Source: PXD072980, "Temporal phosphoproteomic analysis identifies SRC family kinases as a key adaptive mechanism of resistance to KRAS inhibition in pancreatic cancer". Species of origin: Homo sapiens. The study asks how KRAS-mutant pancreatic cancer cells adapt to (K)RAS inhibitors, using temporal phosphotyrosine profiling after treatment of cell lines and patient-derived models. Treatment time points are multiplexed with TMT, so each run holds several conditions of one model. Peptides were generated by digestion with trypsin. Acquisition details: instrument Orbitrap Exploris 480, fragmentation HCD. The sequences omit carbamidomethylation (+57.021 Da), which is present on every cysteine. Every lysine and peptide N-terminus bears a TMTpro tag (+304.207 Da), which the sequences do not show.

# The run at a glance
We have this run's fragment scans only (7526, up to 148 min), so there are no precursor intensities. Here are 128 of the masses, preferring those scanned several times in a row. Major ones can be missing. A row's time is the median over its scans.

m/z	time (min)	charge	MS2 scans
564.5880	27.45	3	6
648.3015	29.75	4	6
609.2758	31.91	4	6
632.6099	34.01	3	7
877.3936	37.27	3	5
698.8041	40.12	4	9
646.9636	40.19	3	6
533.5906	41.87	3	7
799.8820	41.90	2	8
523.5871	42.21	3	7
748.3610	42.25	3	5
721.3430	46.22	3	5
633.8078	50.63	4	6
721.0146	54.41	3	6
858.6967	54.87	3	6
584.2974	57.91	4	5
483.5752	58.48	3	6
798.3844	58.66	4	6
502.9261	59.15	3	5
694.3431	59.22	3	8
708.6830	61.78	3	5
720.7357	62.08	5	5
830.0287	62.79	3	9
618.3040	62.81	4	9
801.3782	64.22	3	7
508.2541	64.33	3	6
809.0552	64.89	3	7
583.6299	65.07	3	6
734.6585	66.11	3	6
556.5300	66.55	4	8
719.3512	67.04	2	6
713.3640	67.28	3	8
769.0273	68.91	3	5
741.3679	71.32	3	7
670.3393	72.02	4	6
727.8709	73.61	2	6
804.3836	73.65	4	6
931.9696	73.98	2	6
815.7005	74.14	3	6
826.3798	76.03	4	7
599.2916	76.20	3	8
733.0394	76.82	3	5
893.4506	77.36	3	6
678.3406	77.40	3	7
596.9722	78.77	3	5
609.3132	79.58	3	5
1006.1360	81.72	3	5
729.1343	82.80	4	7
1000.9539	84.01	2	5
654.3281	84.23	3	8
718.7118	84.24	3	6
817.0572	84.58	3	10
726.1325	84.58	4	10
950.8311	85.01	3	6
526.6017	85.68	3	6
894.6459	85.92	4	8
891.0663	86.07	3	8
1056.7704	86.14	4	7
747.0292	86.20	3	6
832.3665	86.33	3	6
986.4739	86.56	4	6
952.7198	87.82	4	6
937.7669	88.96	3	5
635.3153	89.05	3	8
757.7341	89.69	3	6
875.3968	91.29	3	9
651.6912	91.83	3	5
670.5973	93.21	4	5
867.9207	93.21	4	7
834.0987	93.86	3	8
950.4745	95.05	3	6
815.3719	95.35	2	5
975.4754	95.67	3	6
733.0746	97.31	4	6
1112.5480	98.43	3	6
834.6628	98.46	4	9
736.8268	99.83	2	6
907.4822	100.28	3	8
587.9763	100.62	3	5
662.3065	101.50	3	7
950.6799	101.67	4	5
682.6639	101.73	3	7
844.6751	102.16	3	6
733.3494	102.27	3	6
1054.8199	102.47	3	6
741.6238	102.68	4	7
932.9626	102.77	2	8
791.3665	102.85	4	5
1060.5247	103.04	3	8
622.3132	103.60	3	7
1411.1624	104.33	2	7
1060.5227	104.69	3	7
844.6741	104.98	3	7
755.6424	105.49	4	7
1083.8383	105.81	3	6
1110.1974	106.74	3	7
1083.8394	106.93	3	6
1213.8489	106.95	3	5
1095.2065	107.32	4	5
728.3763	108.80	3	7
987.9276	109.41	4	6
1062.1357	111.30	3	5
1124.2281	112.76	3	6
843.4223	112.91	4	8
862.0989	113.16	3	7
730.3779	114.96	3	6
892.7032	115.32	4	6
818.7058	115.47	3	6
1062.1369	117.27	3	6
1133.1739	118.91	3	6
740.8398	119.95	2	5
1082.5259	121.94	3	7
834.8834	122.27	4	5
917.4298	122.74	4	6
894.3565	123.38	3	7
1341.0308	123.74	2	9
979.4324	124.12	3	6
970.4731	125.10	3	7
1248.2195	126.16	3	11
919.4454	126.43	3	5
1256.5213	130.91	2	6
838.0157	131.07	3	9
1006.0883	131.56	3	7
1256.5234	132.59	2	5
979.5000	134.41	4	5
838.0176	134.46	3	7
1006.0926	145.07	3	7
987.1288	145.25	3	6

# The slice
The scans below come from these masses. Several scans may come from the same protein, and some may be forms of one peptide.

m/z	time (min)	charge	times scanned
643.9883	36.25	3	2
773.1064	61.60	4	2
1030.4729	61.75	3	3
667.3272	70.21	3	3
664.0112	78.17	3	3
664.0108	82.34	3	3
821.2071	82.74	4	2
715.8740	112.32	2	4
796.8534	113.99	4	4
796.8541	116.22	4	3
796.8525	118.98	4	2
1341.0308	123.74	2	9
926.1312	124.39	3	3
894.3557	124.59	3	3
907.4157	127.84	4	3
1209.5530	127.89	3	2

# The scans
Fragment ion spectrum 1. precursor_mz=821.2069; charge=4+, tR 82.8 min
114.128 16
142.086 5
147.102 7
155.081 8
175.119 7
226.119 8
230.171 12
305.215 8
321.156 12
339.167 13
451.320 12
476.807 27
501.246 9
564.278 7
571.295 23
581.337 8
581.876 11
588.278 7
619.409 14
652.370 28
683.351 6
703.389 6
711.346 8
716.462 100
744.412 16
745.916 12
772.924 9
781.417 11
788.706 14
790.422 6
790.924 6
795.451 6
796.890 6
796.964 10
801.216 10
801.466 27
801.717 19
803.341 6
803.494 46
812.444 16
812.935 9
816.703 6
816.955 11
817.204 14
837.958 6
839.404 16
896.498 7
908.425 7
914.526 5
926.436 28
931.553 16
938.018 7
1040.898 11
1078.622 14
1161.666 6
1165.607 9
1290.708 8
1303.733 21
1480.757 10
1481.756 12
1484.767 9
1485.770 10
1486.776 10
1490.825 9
Best match: SKQPLY(ph)SSIVTVEASKPNGQR
Conf.: very strong
Other possibilities: n/a
Source protein: Protocadherin-7 (PCDH7, O60245)
Peak labels:
114.128 16 n/a
142.086 5 n/a
147.102 7 n/a
155.081 8 n/a
175.119 7 y1
226.119 8 n/a
230.171 12 n/a
305.215 8 whole tag
321.156 12 n/a
339.167 13 n/a
451.320 12 n/a
476.807 27 b3(2+)
501.246 9 n/a
564.278 7 n/a
571.295 23 y5
581.337 8 y8(2+)
581.876 11 b5(2+)
588.278 7 n/a
619.409 14 n/a
652.370 28 n/a
683.351 6 n/a
703.389 6 b6(2+)
711.346 8 n/a
716.462 100 n/a
744.412 16 n/a
745.916 12 y11(2+)
772.924 9 n/a
781.417 11 b8-H2O(2+)
788.706 14 n/a
790.422 6 b8(2+)
790.924 6 b8(2+) 13C
795.451 6 y12(2+)
796.890 6 n/a
796.964 10 n/a
801.216 10 n/a
801.466 27 n/a
801.717 19 n/a
803.341 6 n/a
803.494 46 n/a
812.444 16 n/a
812.935 9 n/a
816.703 6 precursor-H2O(4+)
816.955 11 precursor-NH3(4+)
817.204 14 precursor-NH3(4+) 13C
837.958 6 b9-H2O(2+)
839.404 16 n/a
896.498 7 b10(2+)
908.425 7 n/a
914.526 5 n/a
926.436 28 n/a
931.553 16 n/a
938.018 7 b11-H2O(2+)
1040.898 11 n/a
1078.622 14 n/a
1161.666 6 y8
1165.607 9 y18(2+)
1290.708 8 y9
1303.733 21 n/a
1480.757 10 n/a
1481.756 12 n/a
1484.767 9 n/a
1485.770 10 n/a
1486.776 10 n/a
1490.825 9 y11

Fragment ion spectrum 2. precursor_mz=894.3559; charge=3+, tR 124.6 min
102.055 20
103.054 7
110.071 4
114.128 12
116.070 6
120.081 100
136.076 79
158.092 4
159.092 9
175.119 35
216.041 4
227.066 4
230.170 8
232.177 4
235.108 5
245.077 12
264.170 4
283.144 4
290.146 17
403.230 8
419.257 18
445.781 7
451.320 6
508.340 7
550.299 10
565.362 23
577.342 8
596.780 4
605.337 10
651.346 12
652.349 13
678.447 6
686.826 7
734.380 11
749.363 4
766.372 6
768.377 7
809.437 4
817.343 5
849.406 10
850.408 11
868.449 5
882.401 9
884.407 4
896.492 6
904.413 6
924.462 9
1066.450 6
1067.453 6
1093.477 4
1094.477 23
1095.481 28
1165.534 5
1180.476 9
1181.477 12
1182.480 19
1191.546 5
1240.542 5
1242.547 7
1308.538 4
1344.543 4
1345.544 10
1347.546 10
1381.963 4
Best match: NWEDEDFY(ph)DSDDDTFLDR
Conf.: strong
Other possibilities: NWEDEDFYDS(ph)DDDTFLDR (very weak)
Positional isomers that this scan does not fully resolve.
Source protein: Kanadaptin (SLC4A1AP, Q9BWU0)
Peak labels under the best match:
102.055 20 immonium E
103.054 7 n/a
110.071 4 n/a
114.128 12 n/a
116.070 6 n/a
120.081 100 immonium F
136.076 79 immonium Y
158.092 4 y1-NH3
159.092 9 immonium W
175.119 35 y1
216.041 4 immonium Y(ph)
227.066 4 int ED-H2O
230.170 8 n/a
232.177 4 n/a
235.108 5 n/a
245.077 12 int ED
264.170 4 n/a
283.144 4 n/a
290.146 17 y2
403.230 8 y3
419.257 18 b1
445.781 7 n/a
451.320 6 n/a
508.340 7 n/a
550.299 10 y4
565.362 23 n/a
577.342 8 a2
596.780 4 n/a
605.337 10 b2
651.346 12 y5
652.349 13 n/a
678.447 6 n/a
686.826 7 n/a
734.380 11 b3
749.363 4 n/a
766.372 6 y6
768.377 7 n/a
809.437 4 n/a
817.343 5 n/a
849.406 10 b4
850.408 11 n/a
868.449 5 n/a
882.401 9 n/a
884.407 4 n/a
896.492 6 n/a
904.413 6 n/a
924.462 9 n/a
1066.450 6 n/a
1067.453 6 n/a
1093.477 4 b6
1094.477 23 n/a
1095.481 28 n/a
1165.534 5 n/a
1180.476 9 y10-H2O
1181.477 12 y10-H2O 13C
1182.480 19 n/a
1191.546 5 n/a
1240.542 5 b7
1242.547 7 n/a
1308.538 4 n/a
1344.543 4 n/a
1345.544 10 n/a
1347.546 10 n/a
1381.963 4 n/a

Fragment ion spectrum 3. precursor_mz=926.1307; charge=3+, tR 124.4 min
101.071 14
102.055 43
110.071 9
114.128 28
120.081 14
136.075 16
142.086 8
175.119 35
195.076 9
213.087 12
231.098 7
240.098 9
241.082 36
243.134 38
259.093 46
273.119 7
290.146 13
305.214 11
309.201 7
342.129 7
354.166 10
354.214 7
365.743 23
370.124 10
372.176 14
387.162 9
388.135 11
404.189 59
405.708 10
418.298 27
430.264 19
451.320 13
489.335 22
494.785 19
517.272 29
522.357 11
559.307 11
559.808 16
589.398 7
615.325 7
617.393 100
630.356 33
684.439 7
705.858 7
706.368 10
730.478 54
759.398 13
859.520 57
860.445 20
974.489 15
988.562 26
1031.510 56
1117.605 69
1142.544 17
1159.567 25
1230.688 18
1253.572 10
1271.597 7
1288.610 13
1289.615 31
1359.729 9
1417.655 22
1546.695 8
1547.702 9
Best match: IAQLEEELEEEQGNTELINDR
Conf.: very strong
Other possibilities: n/a
Source protein: Myosin-9 (MYH9, P35579)
Peak labels:
101.071 14 immonium Q
102.055 43 immonium E
110.071 9 n/a
114.128 28 n/a
120.081 14 n/a
136.075 16 n/a
142.086 8 n/a
175.119 35 y1
195.076 9 n/a
213.087 12 int TE-H2O
231.098 7 int TE
240.098 9 n/a
241.082 36 int EE-H2O
243.134 38 int LE
259.093 46 int EE
273.119 7 y2-NH3
290.146 13 y2
305.214 11 whole tag
309.201 7 n/a
342.129 7 n/a
354.166 10 int LEE-H2O
354.214 7 n/a
365.743 23 n/a
370.124 10 int EEE-H2O
372.176 14 int LEE
387.162 9 y3-NH3
388.135 11 int EEE
404.189 59 y3
405.708 10 n/a
418.298 27 b1
430.264 19 n/a
451.320 13 n/a
489.335 22 b2
494.785 19 n/a
517.272 29 y4
522.357 11 n/a
559.307 11 n/a
559.808 16 n/a
589.398 7 a3
615.325 7 n/a
617.393 100 b3
630.356 33 y5
684.439 7 n/a
705.858 7 n/a
706.368 10 n/a
730.478 54 b4
759.398 13 y6
859.520 57 b5
860.445 20 y7
974.489 15 y8
988.562 26 b6
1031.510 56 y9
1117.605 69 b7
1142.544 17 y10-NH3
1159.567 25 y10
1230.688 18 b8
1253.572 10 n/a
1271.597 7 n/a
1288.610 13 y11
1289.615 31 n/a
1359.729 9 b9
1417.655 22 y12
1546.695 8 y13
1547.702 9 y13 13C

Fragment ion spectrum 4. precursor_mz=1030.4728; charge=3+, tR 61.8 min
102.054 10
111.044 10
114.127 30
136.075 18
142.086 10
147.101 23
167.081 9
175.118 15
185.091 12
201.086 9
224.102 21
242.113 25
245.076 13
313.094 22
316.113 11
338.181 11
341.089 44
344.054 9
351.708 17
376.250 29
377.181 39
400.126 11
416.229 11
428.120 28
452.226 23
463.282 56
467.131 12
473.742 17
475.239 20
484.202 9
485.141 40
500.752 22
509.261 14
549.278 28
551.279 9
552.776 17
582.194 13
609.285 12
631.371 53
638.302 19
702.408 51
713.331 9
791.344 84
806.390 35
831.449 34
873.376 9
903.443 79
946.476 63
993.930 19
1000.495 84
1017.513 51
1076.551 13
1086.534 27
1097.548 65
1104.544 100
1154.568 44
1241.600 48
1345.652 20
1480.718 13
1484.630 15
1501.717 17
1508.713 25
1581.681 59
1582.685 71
Best match: ASPAAEDASPSGYPY(ph)SGPPPPAYHYR
Conf.: very strong
Other possibilities: n/a
Source protein: USP6 N-terminal-like protein (USP6NL, Q92738)
Peak labels:
102.054 10 immonium E
111.044 10 n/a
114.127 30 n/a
136.075 18 immonium Y
142.086 10 n/a
147.101 23 n/a
167.081 9 int SP-H2O
175.118 15 y1
185.091 12 int SP
201.086 9 int AE
224.102 21 int PSG-H2O
242.113 25 int PSG
245.076 13 int ED
313.094 22 int PY(ph)-CO
316.113 11 int AED
338.181 11 y2
341.089 44 int PY(ph)
344.054 9 n/a
351.708 17 n/a
376.250 29 b1
377.181 39 n/a
400.126 11 n/a
416.229 11 n/a
428.120 28 int PY(ph)S
452.226 23 y7(2+)
463.282 56 b2
467.131 12 n/a
473.742 17 n/a
475.239 20 y3
484.202 9 int PAAED
485.141 40 int PY(ph)SG
500.752 22 y8(2+)
509.261 14 n/a
549.278 28 y9(2+)
551.279 9 n/a
552.776 17 n/a
582.194 13 int PY(ph)SGP
609.285 12 n/a
631.371 53 b4
638.302 19 y4
702.408 51 b5
713.331 9 n/a
791.344 84 y13(2+)
806.390 35 y6
831.449 34 b6
873.376 9 n/a
903.443 79 y7
946.476 63 b7
993.930 19 n/a
1000.495 84 y8
1017.513 51 b8
1076.551 13 a9
1086.534 27 b9-H2O
1097.548 65 y9
1104.544 100 b9
1154.568 44 y10
1241.600 48 y11
1345.652 20 b12
1480.718 13 a13
1484.630 15 y12
1501.717 17 n/a
1508.713 25 b13
1581.681 59 y13
1582.685 71 y13 13C

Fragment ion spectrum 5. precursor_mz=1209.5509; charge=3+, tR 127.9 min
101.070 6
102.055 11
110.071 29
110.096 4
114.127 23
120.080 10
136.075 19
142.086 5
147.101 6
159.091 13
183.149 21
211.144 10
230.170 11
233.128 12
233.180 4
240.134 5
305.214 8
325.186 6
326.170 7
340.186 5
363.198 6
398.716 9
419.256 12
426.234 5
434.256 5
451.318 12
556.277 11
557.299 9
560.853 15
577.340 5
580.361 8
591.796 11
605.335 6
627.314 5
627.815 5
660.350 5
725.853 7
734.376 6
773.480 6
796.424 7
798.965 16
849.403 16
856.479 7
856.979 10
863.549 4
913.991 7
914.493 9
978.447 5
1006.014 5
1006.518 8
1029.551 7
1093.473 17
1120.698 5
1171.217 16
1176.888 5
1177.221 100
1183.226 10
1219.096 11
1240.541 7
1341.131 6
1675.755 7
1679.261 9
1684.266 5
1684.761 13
Relative to scan 2, the neutral mass is about 945.58 Da heavier. Recurring here: scan 2's b1, b2, b3, b4, b6 and b7. Moved by the same mass: scan 2's y1 to 1120.698 (y7 here).
Best match: NWEDEDFY(ph)DSDDDTFLDRTGLIEK
Conf.: moderate
Other possibilities: NWEDEDFYDS(ph)DDDTFLDRTGLIEK (very weak)
Positional isomers that this scan does not fully resolve.
Source protein: Kanadaptin (SLC4A1AP, Q9BWU0)
Peak labels under the best match:
101.070 6 n/a
102.055 11 immonium E
110.071 29 n/a
110.096 4 n/a
114.127 23 n/a
120.080 10 immonium F
136.075 19 immonium Y
142.086 5 n/a
147.101 6 n/a
159.091 13 immonium W
183.149 21 n/a
211.144 10 n/a
230.170 11 n/a
233.128 12 n/a
233.180 4 n/a
240.134 5 n/a
305.214 8 whole tag
325.186 6 n/a
326.170 7 n/a
340.186 5 n/a
363.198 6 n/a
398.716 9 n/a
419.256 12 b1
426.234 5 n/a
434.256 5 n/a
451.318 12 y1
556.277 11 n/a
557.299 9 n/a
560.853 15 y7(2+)
577.340 5 a2
580.361 8 y2
591.796 11 n/a
605.335 6 b2
627.314 5 n/a
627.815 5 n/a
660.350 5 n/a
725.853 7 n/a
734.376 6 b3
773.480 6 n/a
796.424 7 n/a
798.965 16 y11(2+)
849.403 16 b4
856.479 7 y12(2+)
856.979 10 y12(2+) 13C
863.549 4 y5
913.991 7 y13(2+)
914.493 9 y13(2+) 13C
978.447 5 b5
1006.014 5 y15-H2O(2+)
1006.518 8 y15-H2O(2+) 13C
1029.551 7 n/a
1093.473 17 b6
1120.698 5 y7
1171.217 16 n/a
1176.888 5 precursor-H3PO4(3+)
1177.221 100 n/a
1183.226 10 n/a
1219.096 11 n/a
1240.541 7 b7
1341.131 6 n/a
1675.755 7 n/a
1679.261 9 n/a
1684.266 5 n/a
1684.761 13 n/a

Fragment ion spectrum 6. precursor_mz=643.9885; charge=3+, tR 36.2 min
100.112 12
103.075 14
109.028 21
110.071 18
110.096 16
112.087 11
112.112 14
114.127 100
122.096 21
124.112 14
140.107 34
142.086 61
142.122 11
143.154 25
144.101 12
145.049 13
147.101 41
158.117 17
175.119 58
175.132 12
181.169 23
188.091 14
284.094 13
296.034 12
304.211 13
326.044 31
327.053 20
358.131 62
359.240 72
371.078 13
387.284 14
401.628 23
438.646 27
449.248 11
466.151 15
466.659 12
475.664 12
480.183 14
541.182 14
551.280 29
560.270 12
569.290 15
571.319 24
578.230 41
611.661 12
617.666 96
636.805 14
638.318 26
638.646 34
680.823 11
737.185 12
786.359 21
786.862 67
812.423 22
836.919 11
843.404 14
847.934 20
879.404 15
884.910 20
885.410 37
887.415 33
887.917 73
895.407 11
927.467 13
Best match: Y(ph)RSVNGGPGSPDLAR
Conf.: strong
Other possibilities: n/a
Source protein: Protocadherin-7 (PCDH7, O60245)
Peak labels:
100.112 12 n/a
103.075 14 n/a
109.028 21 n/a
110.071 18 n/a
110.096 16 n/a
112.087 11 immonium R-NH3
112.112 14 n/a
114.127 100 n/a
122.096 21 n/a
124.112 14 n/a
140.107 34 n/a
142.086 61 n/a
142.122 11 n/a
143.154 25 n/a
144.101 12 n/a
145.049 13 n/a
147.101 41 n/a
158.117 17 n/a
175.119 58 y1
175.132 12 n/a
181.169 23 n/a
188.091 14 n/a
284.094 13 n/a
296.034 12 n/a
304.211 13 n/a
326.044 31 n/a
327.053 20 n/a
358.131 62 n/a
359.240 72 y3
371.078 13 n/a
387.284 14 n/a
401.628 23 n/a
438.646 27 n/a
449.248 11 n/a
466.151 15 n/a
466.659 12 n/a
475.664 12 n/a
480.183 14 n/a
541.182 14 n/a
551.280 29 n/a
560.270 12 n/a
569.290 15 n/a
571.319 24 y5
578.230 41 n/a
611.661 12 n/a
617.666 96 n/a
636.805 14 b9(2+)
638.318 26 precursor-NH3(3+)
638.646 34 n/a
680.823 11 n/a
737.185 12 n/a
786.359 21 b12(2+)
786.862 67 n/a
812.423 22 y8
836.919 11 n/a
843.404 14 n/a
847.934 20 n/a
879.404 15 n/a
884.910 20 n/a
885.410 37 n/a
887.415 33 n/a
887.917 73 n/a
895.407 11 n/a
927.467 13 n/a

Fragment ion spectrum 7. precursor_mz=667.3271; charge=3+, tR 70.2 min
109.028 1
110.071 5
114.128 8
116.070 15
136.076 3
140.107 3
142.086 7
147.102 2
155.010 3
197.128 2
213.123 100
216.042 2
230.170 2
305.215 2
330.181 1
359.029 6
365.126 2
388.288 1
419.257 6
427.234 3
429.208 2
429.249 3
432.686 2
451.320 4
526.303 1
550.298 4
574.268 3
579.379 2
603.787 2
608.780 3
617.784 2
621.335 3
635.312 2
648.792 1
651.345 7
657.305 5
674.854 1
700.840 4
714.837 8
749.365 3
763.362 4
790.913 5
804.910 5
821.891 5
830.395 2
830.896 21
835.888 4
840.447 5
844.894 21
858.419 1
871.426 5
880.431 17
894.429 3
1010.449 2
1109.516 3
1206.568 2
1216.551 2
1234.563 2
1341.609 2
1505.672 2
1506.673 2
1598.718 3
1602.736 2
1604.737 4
Best match: NMTPY(ph)RSPPPYVPP
Conf.: very strong
Other possibilities: n/a
Source protein: Dystroglycan 1 (DAG1, Q14118)
Peak labels:
109.028 1 n/a
110.071 5 n/a
114.128 8 n/a
116.070 15 y1
136.076 3 immonium Y
140.107 3 n/a
142.086 7 n/a
147.102 2 n/a
155.010 3 n/a
197.128 2 int VP
213.123 100 y2
216.042 2 immonium Y(ph)
230.170 2 n/a
305.215 2 whole tag
330.181 1 n/a
359.029 6 n/a
365.126 2 n/a
388.288 1 n/a
419.257 6 b1
427.234 3 n/a
429.208 2 n/a
429.249 3 n/a
432.686 2 n/a
451.320 4 n/a
526.303 1 n/a
550.298 4 b2
574.268 3 b6(2+)
579.379 2 n/a
603.787 2 n/a
608.780 3 b7-H2O(2+)
617.784 2 b7(2+)
621.335 3 n/a
635.312 2 n/a
648.792 1 n/a
651.345 7 b3
657.305 5 b8-H2O(2+)
674.854 1 n/a
700.840 4 n/a
714.837 8 b9(2+)
749.365 3 n/a
763.362 4 b10(2+)
790.913 5 n/a
804.910 5 n/a
821.891 5 n/a
830.395 2 n/a
830.896 21 n/a
835.888 4 b11-H2O(2+)
840.447 5 n/a
844.894 21 b11(2+)
858.419 1 n/a
871.426 5 n/a
880.431 17 n/a
894.429 3 b12(2+)
1010.449 2 n/a
1109.516 3 n/a
1206.568 2 a7
1216.551 2 b7-H2O
1234.563 2 b7
1341.609 2 n/a
1505.672 2 n/a
1506.673 2 n/a
1598.718 3 n/a
1602.736 2 n/a
1604.737 4 n/a

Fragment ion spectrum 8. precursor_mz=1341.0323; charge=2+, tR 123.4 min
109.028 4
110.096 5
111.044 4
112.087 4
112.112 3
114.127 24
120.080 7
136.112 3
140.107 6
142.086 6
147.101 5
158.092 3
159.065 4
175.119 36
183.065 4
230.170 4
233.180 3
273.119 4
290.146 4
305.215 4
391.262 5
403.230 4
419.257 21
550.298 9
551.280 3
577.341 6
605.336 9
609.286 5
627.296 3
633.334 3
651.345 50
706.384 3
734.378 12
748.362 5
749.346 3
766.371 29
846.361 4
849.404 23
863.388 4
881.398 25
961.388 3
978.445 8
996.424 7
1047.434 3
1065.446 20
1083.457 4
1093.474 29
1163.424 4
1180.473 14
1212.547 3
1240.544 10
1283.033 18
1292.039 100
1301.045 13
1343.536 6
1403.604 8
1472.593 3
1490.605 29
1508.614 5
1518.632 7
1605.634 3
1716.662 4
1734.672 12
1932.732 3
Same neutral mass as scan 2, in a different charge state. A modification may sit on another residue here, which would move the fragments between the two sites. Shared peaks include scan 2's b6, b7, y1, y2, y3, y4, y5 and y6.
Best match: NWEDEDFYDS(ph)DDDTFLDR
Conf.: very strong
Other possibilities: n/a
Source protein: Kanadaptin (SLC4A1AP, Q9BWU0)
Peak labels:
109.028 4 n/a
110.096 5 n/a
111.044 4 n/a
112.087 4 immonium R-NH3
112.112 3 n/a
114.127 24 n/a
120.080 7 immonium F
136.112 3 n/a
140.107 6 n/a
142.086 6 n/a
147.101 5 n/a
158.092 3 y1-NH3
159.065 4 n/a
175.119 36 y1
183.065 4 n/a
230.170 4 n/a
233.180 3 n/a
273.119 4 y2-NH3
290.146 4 y2
305.215 4 whole tag
391.262 5 a1
403.230 4 y3
419.257 21 b1
550.298 9 y4
551.280 3 n/a
577.341 6 a2
605.336 9 b2
609.286 5 n/a
627.296 3 n/a
633.334 3 y5-H2O
651.345 50 y5
706.384 3 a3
734.378 12 b3
748.362 5 y6-H2O
749.346 3 y6-NH3
766.371 29 y6
846.361 4 n/a
849.404 23 b4
863.388 4 y7-H2O
881.398 25 y7
961.388 3 n/a
978.445 8 b5
996.424 7 y8
1047.434 3 n/a
1065.446 20 y9-H3PO4
1083.457 4 n/a
1093.474 29 b6
1163.424 4 y9
1180.473 14 y10-H3PO4
1212.547 3 a7
1240.544 10 b7
1283.033 18 n/a
1292.039 100 precursor-H3PO4(2+)
1301.045 13 n/a
1343.536 6 y11-H3PO4
1403.604 8 b8
1472.593 3 n/a
1490.605 29 y12-H3PO4
1508.614 5 n/a
1518.632 7 b9
1605.634 3 y13-H3PO4
1716.662 4 n/a
1734.672 12 y14-H3PO4
1932.732 3 b13-H3PO4

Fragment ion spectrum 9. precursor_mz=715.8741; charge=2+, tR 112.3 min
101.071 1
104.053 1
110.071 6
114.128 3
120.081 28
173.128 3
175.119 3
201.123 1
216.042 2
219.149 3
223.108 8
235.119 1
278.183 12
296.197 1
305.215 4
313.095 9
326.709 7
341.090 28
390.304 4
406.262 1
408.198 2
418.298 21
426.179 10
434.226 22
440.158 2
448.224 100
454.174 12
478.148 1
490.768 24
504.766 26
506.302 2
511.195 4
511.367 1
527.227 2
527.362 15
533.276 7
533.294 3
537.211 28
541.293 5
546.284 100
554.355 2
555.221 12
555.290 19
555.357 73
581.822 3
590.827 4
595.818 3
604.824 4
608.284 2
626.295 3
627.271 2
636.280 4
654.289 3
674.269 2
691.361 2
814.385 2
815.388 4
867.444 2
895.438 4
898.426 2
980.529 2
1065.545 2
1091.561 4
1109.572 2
Best match: LHPY(ph)ITVFG
Conf.: very strong
Other possibilities: n/a
Source protein: Protocadherin-7 (PCDH7, O60245)
Peak labels:
101.071 1 n/a
104.053 1 n/a
110.071 6 immonium H
114.128 3 n/a
120.081 28 immonium F
173.128 3 int TV-CO
175.119 3 n/a
201.123 1 int TV
216.042 2 immonium Y(ph)
219.149 3 n/a
223.108 8 y2
235.119 1 int HP
278.183 12 n/a
296.197 1 n/a
305.215 4 whole tag
313.095 9 int PY(ph)-CO
326.709 7 n/a
341.090 28 int PY(ph)
390.304 4 a1
406.262 1 n/a
408.198 2 n/a
418.298 21 b1
426.179 10 n/a
434.226 22 n/a
440.158 2 n/a
448.224 100 b4(2+)
454.174 12 int PY(ph)I
478.148 1 int HPY(ph)
490.768 24 n/a
504.766 26 b5(2+)
506.302 2 n/a
511.195 4 n/a
511.367 1 n/a
527.227 2 n/a
527.362 15 a2
533.276 7 n/a
533.294 3 n/a
537.211 28 n/a
541.293 5 n/a
546.284 100 b6-H2O(2+)
554.355 2 n/a
555.221 12 int PY(ph)IT
555.290 19 b6(2+)
555.357 73 b2
581.822 3 n/a
590.827 4 n/a
595.818 3 b7-H2O(2+)
604.824 4 b7(2+)
608.284 2 n/a
626.295 3 n/a
627.271 2 n/a
636.280 4 n/a
654.289 3 int PY(ph)ITV
674.269 2 n/a
691.361 2 n/a
814.385 2 n/a
815.388 4 n/a
867.444 2 a4
895.438 4 b4
898.426 2 n/a
980.529 2 n/a
1065.545 2 n/a
1091.561 4 b6-H2O
1109.572 2 b6

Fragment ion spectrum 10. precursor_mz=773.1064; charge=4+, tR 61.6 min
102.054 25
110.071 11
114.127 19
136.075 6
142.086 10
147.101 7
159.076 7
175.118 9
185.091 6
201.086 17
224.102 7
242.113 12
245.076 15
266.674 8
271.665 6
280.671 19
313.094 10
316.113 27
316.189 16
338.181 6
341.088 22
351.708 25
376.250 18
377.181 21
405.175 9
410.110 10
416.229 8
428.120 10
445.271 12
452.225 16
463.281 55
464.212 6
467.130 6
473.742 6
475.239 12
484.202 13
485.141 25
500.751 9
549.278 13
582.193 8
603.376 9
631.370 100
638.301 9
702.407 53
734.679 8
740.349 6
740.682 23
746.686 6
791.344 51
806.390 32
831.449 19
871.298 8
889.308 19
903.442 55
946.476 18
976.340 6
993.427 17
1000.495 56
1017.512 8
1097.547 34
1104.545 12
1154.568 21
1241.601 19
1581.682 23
The same neutral mass as scan 4, at another charge and at about the same time. Shared peaks include scan 4's y8, y8(2+), y9, y9(2+), y10, y11, y13 and y13(2+).
Best match: ASPAAEDASPSGYPY(ph)SGPPPPAYHYR
Conf.: very strong
Other possibilities: n/a
Source protein: USP6 N-terminal-like protein (USP6NL, Q92738)
Peak labels:
102.054 25 immonium E
110.071 11 immonium H
114.127 19 n/a
136.075 6 immonium Y
142.086 10 n/a
147.101 7 n/a
159.076 7 int AS
175.118 9 y1
185.091 6 int SP
201.086 17 int AE
224.102 7 int PSG-H2O
242.113 12 int PSG
245.076 15 int ED
266.674 8 n/a
271.665 6 n/a
280.671 19 n/a
313.094 10 int PY(ph)-CO
316.113 27 int AED
316.189 16 n/a
338.181 6 y2
341.088 22 int PY(ph)
351.708 25 n/a
376.250 18 b1
377.181 21 n/a
405.175 9 int PSGY
410.110 10 int PY(ph)S-H2O
416.229 8 n/a
428.120 10 int PY(ph)S
445.271 12 b2-H2O
452.225 16 y7(2+)
463.281 55 b2
464.212 6 n/a
467.130 6 n/a
473.742 6 n/a
475.239 12 y3
484.202 13 int PAAED
485.141 25 int PY(ph)SG
500.751 9 y8(2+)
549.278 13 y9(2+)
582.193 8 int PY(ph)SGP
603.376 9 a4
631.370 100 b4
638.301 9 y4
702.407 53 b5
734.679 8 n/a
740.349 6 n/a
740.682 23 n/a
746.686 6 n/a
791.344 51 y13(2+)
806.390 32 y6
831.449 19 b6
871.298 8 n/a
889.308 19 n/a
903.442 55 y7
946.476 18 b7
976.340 6 n/a
993.427 17 y17(2+)
1000.495 56 y8
1017.512 8 b8
1097.547 34 y9
1104.545 12 b9
1154.568 21 y10
1241.601 19 y11
1581.682 23 y13

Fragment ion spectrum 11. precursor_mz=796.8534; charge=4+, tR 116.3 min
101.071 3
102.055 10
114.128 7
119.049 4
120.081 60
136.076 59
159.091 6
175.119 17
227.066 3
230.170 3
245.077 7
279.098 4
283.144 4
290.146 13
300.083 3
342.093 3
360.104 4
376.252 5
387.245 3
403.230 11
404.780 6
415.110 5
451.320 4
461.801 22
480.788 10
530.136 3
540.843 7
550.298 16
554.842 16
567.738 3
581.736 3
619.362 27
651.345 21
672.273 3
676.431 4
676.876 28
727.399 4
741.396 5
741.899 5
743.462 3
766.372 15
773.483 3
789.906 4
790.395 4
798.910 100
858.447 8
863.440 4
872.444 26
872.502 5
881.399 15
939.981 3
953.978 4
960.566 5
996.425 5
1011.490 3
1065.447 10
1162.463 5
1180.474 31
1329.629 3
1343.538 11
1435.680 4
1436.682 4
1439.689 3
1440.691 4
Against scan 8, this peptide measures about 503.33 Da heavier. The peaks in common include scan 8's y1, y2, y3, y4, y5, y6, y7 and y8.
Best match: AKNWEDEDFYDS(ph)DDDTFLDR
Conf.: very strong
Other possibilities: n/a
Source protein: Kanadaptin (SLC4A1AP, Q9BWU0)
Peak labels:
101.071 3 n/a
102.055 10 immonium E
114.128 7 n/a
119.049 4 n/a
120.081 60 immonium F
136.076 59 immonium Y
159.091 6 immonium W
175.119 17 y1
227.066 3 int ED-H2O
230.170 3 n/a
245.077 7 int ED
279.098 4 int YD
283.144 4 n/a
290.146 13 y2
300.083 3 n/a
342.093 3 int DED-H2O
360.104 4 int DED
376.252 5 b1
387.245 3 n/a
403.230 11 y3
404.780 6 b2(2+)
415.110 5 n/a
451.320 4 n/a
461.801 22 b3(2+)
480.788 10 n/a
530.136 3 n/a
540.843 7 n/a
550.298 16 y4
554.842 16 b4(2+)
567.738 3 n/a
581.736 3 n/a
619.362 27 b5(2+)
651.345 21 y5
672.273 3 y11-H3PO4(2+)
676.431 4 n/a
676.876 28 b6(2+)
727.399 4 n/a
741.396 5 b7(2+)
741.899 5 b7(2+) 13C
743.462 3 n/a
766.372 15 y6
773.483 3 n/a
789.906 4 b8-H2O(2+)
790.395 4 b8-NH3(2+)
798.910 100 b8(2+)
858.447 8 n/a
863.440 4 b9-H2O(2+)
872.444 26 b9(2+)
872.502 5 n/a
881.399 15 y7
939.981 3 n/a
953.978 4 b10(2+)
960.566 5 n/a
996.425 5 y8
1011.490 3 b11(2+)
1065.447 10 y9-H3PO4
1162.463 5 n/a
1180.474 31 y10-H3PO4
1329.629 3 n/a
1343.538 11 y11-H3PO4
1435.680 4 n/a
1436.682 4 n/a
1439.689 3 n/a
1440.691 4 n/a

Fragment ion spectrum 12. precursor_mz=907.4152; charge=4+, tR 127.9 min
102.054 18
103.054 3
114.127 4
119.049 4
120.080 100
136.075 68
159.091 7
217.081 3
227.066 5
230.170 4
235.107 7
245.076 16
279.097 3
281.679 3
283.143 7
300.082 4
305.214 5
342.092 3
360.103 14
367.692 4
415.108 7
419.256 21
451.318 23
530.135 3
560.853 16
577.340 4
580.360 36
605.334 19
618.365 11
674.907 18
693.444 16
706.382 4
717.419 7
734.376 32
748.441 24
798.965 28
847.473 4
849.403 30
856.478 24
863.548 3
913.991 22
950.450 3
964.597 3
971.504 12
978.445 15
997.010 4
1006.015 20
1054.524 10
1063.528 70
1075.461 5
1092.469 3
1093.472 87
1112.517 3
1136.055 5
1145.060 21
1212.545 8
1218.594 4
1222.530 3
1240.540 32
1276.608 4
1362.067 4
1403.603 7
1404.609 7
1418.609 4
Relative to scan 8, this peptide measures about 945.58 Da heavier. Shared peaks include that scan's b1, b2, b3, b4, b5, b6, b7 and b8.
Best match: NWEDEDFYDS(ph)DDDTFLDRTGLIEK
Conf.: very strong
Other possibilities: n/a
Source protein: Kanadaptin (SLC4A1AP, Q9BWU0)
Peak labels:
102.054 18 immonium E
103.054 3 n/a
114.127 4 n/a
119.049 4 n/a
120.080 100 immonium F
136.075 68 immonium Y
159.091 7 immonium W
217.081 3 int DT
227.066 5 int ED-H2O
230.170 4 n/a
235.107 7 n/a
245.076 16 int ED
279.097 3 int YD
281.679 3 y2-H2O(2+)
283.143 7 n/a
300.082 4 n/a
305.214 5 whole tag
342.092 3 int DED-H2O
360.103 14 int DED
367.692 4 n/a
415.108 7 n/a
419.256 21 b1
451.318 23 y1
530.135 3 n/a
560.853 16 y7(2+)
577.340 4 a2
580.360 36 y2
605.334 19 b2
618.365 11 y8(2+)
674.907 18 y9(2+)
693.444 16 y3
706.382 4 a3
717.419 7 n/a
734.376 32 b3
748.441 24 y10(2+)
798.965 28 y11(2+)
847.473 4 y12-H2O(2+)
849.403 30 b4
856.478 24 y12(2+)
863.548 3 y5
913.991 22 y13(2+)
950.450 3 a5
964.597 3 y6
971.504 12 y14(2+)
978.445 15 b5
997.010 4 n/a
1006.015 20 y15-H3PO4(2+)
1054.524 10 n/a
1063.528 70 y16-H3PO4(2+)
1075.461 5 b6-H2O
1092.469 3 n/a
1093.472 87 b6
1112.517 3 y16(2+)
1136.055 5 n/a
1145.060 21 y17-H3PO4(2+)
1212.545 8 a7
1218.594 4 y18-H3PO4(2+)
1222.530 3 b7-H2O
1240.540 32 b7
1276.608 4 n/a
1362.067 4 b20-H3PO4(2+)
1403.603 7 b8
1404.609 7 b8 13C
1418.609 4 b21-H3PO4(2+)

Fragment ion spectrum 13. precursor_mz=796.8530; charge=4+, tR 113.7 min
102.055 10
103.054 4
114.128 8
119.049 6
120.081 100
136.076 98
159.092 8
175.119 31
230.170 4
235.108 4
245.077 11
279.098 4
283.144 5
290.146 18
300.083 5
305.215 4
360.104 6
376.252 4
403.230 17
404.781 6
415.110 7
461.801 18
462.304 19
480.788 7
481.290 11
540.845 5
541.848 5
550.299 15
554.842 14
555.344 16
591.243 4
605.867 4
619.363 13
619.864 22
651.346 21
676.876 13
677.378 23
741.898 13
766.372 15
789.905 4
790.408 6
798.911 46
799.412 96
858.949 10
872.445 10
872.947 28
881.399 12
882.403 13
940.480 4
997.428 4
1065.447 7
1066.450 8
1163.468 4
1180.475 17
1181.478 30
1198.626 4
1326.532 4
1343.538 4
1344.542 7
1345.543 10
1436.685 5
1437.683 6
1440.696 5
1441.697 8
The same precursor as scan 11, but 3 min earlier. The peaks in common include scan 11's b9(2+), y1, y2, y3, y4, y5, y6 and y7.
Best match: AKNWEDEDFYDS(ph)DDDTFLDR
Conf.: strong
Other possibilities: AKNWEDEDFY(ph)DSDDDTFLDR (very weak)
Positional isomers that this scan does not fully resolve.
Source protein: Kanadaptin (SLC4A1AP, Q9BWU0)
Peak labels under the best match:
102.055 10 immonium E
103.054 4 n/a
114.128 8 n/a
119.049 6 n/a
120.081 100 immonium F
136.076 98 immonium Y
159.092 8 immonium W
175.119 31 y1
230.170 4 n/a
235.108 4 n/a
245.077 11 int ED
279.098 4 int YD
283.144 5 n/a
290.146 18 y2
300.083 5 n/a
305.215 4 whole tag
360.104 6 int DED
376.252 4 b1
403.230 17 y3
404.781 6 b2(2+)
415.110 7 n/a
461.801 18 b3(2+)
462.304 19 b3(2+) 13C
480.788 7 n/a
481.290 11 n/a
540.845 5 n/a
541.848 5 n/a
550.299 15 y4
554.842 14 b4(2+)
555.344 16 b4(2+) 13C
591.243 4 n/a
605.867 4 n/a
619.363 13 b5(2+)
619.864 22 n/a
651.346 21 y5
676.876 13 b6(2+)
677.378 23 n/a
741.898 13 n/a
766.372 15 y6
789.905 4 b8-H2O(2+)
790.408 6 b8-H2O(2+) 13C
798.911 46 b8(2+)
799.412 96 n/a
858.949 10 n/a
872.445 10 b9(2+)
872.947 28 n/a
881.399 12 y7
882.403 13 y7 13C
940.480 4 n/a
997.428 4 n/a
1065.447 7 y9-H3PO4
1066.450 8 y9-H3PO4 13C
1163.468 4 n/a
1180.475 17 y10-H3PO4
1181.478 30 n/a
1198.626 4 n/a
1326.532 4 n/a
1343.538 4 y11-H3PO4
1344.542 7 n/a
1345.543 10 n/a
1436.685 5 n/a
1437.683 6 n/a
1440.696 5 n/a
1441.697 8 n/a

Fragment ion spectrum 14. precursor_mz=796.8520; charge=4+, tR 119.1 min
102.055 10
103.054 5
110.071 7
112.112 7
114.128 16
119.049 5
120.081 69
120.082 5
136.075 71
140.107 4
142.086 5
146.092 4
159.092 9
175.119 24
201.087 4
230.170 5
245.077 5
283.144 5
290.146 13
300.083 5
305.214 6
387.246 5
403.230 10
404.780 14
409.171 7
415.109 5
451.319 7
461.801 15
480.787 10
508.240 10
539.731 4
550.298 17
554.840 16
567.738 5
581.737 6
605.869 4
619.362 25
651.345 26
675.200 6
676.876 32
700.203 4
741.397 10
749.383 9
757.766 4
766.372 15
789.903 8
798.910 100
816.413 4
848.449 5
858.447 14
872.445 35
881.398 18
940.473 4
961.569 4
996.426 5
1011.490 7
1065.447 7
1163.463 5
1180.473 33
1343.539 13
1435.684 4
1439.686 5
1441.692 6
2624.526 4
The same precursor as scan 13, but 5 min later. The peaks in common include that scan's b9(2+), y1, y2, y3, y4, y5, y6 and y7.
Best match: AKNWEDEDFYDS(ph)DDDTFLDR
Conf.: very strong
Other possibilities: n/a
Source protein: Kanadaptin (SLC4A1AP, Q9BWU0)
Peak labels:
102.055 10 immonium E
103.054 5 n/a
110.071 7 n/a
112.112 7 n/a
114.128 16 n/a
119.049 5 n/a
120.081 69 immonium F
120.082 5 n/a
136.075 71 immonium Y
140.107 4 n/a
142.086 5 n/a
146.092 4 n/a
159.092 9 immonium W
175.119 24 y1
201.087 4 n/a
230.170 5 n/a
245.077 5 int ED
283.144 5 n/a
290.146 13 y2
300.083 5 n/a
305.214 6 whole tag
387.246 5 n/a
403.230 10 y3
404.780 14 b2(2+)
409.171 7 n/a
415.109 5 n/a
451.319 7 n/a
461.801 15 b3(2+)
480.787 10 n/a
508.240 10 n/a
539.731 4 n/a
550.298 17 y4
554.840 16 b4(2+)
567.738 5 n/a
581.737 6 n/a
605.869 4 n/a
619.362 25 b5(2+)
651.345 26 y5
675.200 6 n/a
676.876 32 b6(2+)
700.203 4 n/a
741.397 10 b7(2+)
749.383 9 n/a
757.766 4 n/a
766.372 15 y6
789.903 8 b8-H2O(2+)
798.910 100 b8(2+)
816.413 4 n/a
848.449 5 n/a
858.447 14 n/a
872.445 35 b9(2+)
881.398 18 y7
940.473 4 n/a
961.569 4 n/a
996.426 5 y8
1011.490 7 b11(2+)
1065.447 7 y9-H3PO4
1163.463 5 n/a
1180.473 33 y10-H3PO4
1343.539 13 y11-H3PO4
1435.684 4 n/a
1439.686 5 n/a
1441.692 6 n/a
2624.526 4 n/a

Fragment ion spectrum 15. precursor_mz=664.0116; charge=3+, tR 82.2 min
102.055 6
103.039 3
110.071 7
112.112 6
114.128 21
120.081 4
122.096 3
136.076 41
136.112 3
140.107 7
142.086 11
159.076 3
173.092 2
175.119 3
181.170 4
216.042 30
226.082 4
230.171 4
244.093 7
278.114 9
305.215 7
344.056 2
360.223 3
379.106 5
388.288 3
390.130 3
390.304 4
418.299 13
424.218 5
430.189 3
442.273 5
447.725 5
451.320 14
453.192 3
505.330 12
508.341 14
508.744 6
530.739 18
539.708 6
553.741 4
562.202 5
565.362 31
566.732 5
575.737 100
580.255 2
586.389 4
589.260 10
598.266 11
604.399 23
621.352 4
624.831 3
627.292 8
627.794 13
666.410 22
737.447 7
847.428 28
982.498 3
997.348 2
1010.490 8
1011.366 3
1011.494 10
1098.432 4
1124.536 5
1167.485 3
Best match: ISVY(ph)YNEATGGK
Conf.: very strong
Other possibilities: n/a
Source protein: Tubulin beta chain (TUBB, P07437)
Peak labels:
102.055 6 immonium E
103.039 3 n/a
110.071 7 n/a
112.112 6 n/a
114.128 21 n/a
120.081 4 n/a
122.096 3 n/a
136.076 41 immonium Y
136.112 3 n/a
140.107 7 n/a
142.086 11 n/a
159.076 3 n/a
173.092 2 n/a
175.119 3 n/a
181.170 4 n/a
216.042 30 immonium Y(ph)
226.082 4 n/a
230.171 4 n/a
244.093 7 n/a
278.114 9 n/a
305.215 7 whole tag
344.056 2 n/a
360.223 3 y5-H2O(2+)
379.106 5 n/a
388.288 3 n/a
390.130 3 n/a
390.304 4 a1
418.299 13 b1
424.218 5 n/a
430.189 3 n/a
442.273 5 n/a
447.725 5 n/a
451.320 14 y1
453.192 3 n/a
505.330 12 b2
508.341 14 y2
508.744 6 n/a
530.739 18 n/a
539.708 6 n/a
553.741 4 n/a
562.202 5 n/a
565.362 31 y3
566.732 5 n/a
575.737 100 n/a
580.255 2 n/a
586.389 4 b3-H2O
589.260 10 n/a
598.266 11 n/a
604.399 23 b3
621.352 4 n/a
624.831 3 n/a
627.292 8 n/a
627.794 13 n/a
666.410 22 y4
737.447 7 y5
847.428 28 b4
982.498 3 a5
997.348 2 n/a
1010.490 8 b5
1011.366 3 n/a
1011.494 10 b5 13C
1098.432 4 n/a
1124.536 5 b6
1167.485 3 n/a

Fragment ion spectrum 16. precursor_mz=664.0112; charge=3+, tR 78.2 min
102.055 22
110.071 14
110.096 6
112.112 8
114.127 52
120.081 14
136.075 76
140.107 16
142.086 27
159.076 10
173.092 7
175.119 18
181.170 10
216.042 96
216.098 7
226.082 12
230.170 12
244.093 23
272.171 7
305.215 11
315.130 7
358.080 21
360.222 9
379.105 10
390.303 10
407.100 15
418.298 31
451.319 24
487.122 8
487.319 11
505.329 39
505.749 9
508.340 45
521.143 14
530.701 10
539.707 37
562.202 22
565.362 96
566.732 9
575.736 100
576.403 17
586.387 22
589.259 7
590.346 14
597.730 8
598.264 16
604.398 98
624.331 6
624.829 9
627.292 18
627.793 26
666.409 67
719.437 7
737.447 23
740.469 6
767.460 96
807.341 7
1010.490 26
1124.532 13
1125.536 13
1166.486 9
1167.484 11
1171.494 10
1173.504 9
The same precursor as scan 15, but 4 min earlier. A modification may sit on another residue here, which would move the fragments between the two sites. Recurring here: that scan's b3, b5, b6, y1, y2, y3, y4 and y5.
Best match: ISVYY(ph)NEATGGK
Conf.: very strong
Other possibilities: n/a
Source protein: Tubulin beta chain (TUBB, P07437)
Peak labels:
102.055 22 immonium E
110.071 14 n/a
110.096 6 n/a
112.112 8 n/a
114.127 52 n/a
120.081 14 n/a
136.075 76 immonium Y
140.107 16 n/a
142.086 27 n/a
159.076 10 int TG
173.092 7 int AT
175.119 18 n/a
181.170 10 n/a
216.042 96 immonium Y(ph)
216.098 7 int TGG
226.082 12 int NE-H2O
230.170 12 n/a
244.093 23 int NE
272.171 7 n/a
305.215 11 whole tag
315.130 7 int NEA
358.080 21 int Y(ph)N
360.222 9 y5-H2O(2+)
379.105 10 int YY(ph)-CO
390.303 10 a1
407.100 15 int YY(ph)
418.298 31 b1
451.319 24 y1
487.122 8 int Y(ph)NE
487.319 11 b2-H2O
505.329 39 b2
505.749 9 n/a
508.340 45 y2
521.143 14 int YY(ph)N
530.701 10 n/a
539.707 37 n/a
562.202 22 n/a
565.362 96 y3
566.732 9 n/a
575.736 100 n/a
576.403 17 a3
586.387 22 b3-H2O
589.259 7 n/a
590.346 14 n/a
597.730 8 n/a
598.264 16 n/a
604.398 98 b3
624.331 6 n/a
624.829 9 n/a
627.292 18 n/a
627.793 26 n/a
666.409 67 y4
719.437 7 y5-H2O
737.447 23 y5
740.469 6 n/a
767.460 96 b4
807.341 7 n/a
1010.490 26 b5
1124.532 13 b6
1125.536 13 b6 13C
1166.486 9 n/a
1167.484 11 n/a
1171.494 10 n/a
1173.504 9 n/a

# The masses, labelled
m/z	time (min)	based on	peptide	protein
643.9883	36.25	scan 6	Y(ph)RSVNGGPGSPDLAR	PCDH7
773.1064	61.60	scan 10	ASPAAEDASPSGYPY(ph)SGPPPPAYHYR	USP6NL
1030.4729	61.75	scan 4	ASPAAEDASPSGYPY(ph)SGPPPPAYHYR	USP6NL
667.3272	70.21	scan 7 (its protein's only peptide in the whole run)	NMTPY(ph)RSPPPYVPP	DAG1 (rests on one peptide)
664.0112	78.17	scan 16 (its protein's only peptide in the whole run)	ISVYY(ph)NEATGGK	TUBB (rests on one peptide)
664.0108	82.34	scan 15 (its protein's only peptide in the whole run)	ISVY(ph)YNEATGGK	TUBB (rests on one peptide)
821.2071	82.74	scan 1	SKQPLY(ph)SSIVTVEASKPNGQR	PCDH7
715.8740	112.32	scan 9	LHPY(ph)ITVFG	PCDH7
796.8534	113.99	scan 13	AKNWEDEDFYDS(ph)DDDTFLDR (site uncertain)	SLC4A1AP
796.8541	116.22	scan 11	AKNWEDEDFYDS(ph)DDDTFLDR	SLC4A1AP
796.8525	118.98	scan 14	AKNWEDEDFYDS(ph)DDDTFLDR	SLC4A1AP
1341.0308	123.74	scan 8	NWEDEDFYDS(ph)DDDTFLDR	SLC4A1AP
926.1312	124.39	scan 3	IAQLEEELEEEQGNTELINDR	MYH9
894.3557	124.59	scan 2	NWEDEDFY(ph)DSDDDTFLDR (site uncertain)	SLC4A1AP
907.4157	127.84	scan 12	NWEDEDFYDS(ph)DDDTFLDRTGLIEK	SLC4A1AP
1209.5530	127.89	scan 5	NWEDEDFY(ph)DSDDDTFLDRTGLIEK (site uncertain)	SLC4A1AP

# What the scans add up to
- Scans 1, 6 and 9: 3 peptides of Protocadherin-7 (PCDH7, O60245). These scans cover residues 943-963, 980-994 and 1061-1069 of its 1069 residues.
- Scans 2, 5, 8, 11, 12, 13 and 14: 3 peptides of Kanadaptin (SLC4A1AP, Q9BWU0). These scans cover residues 401-426 of its 742 residues.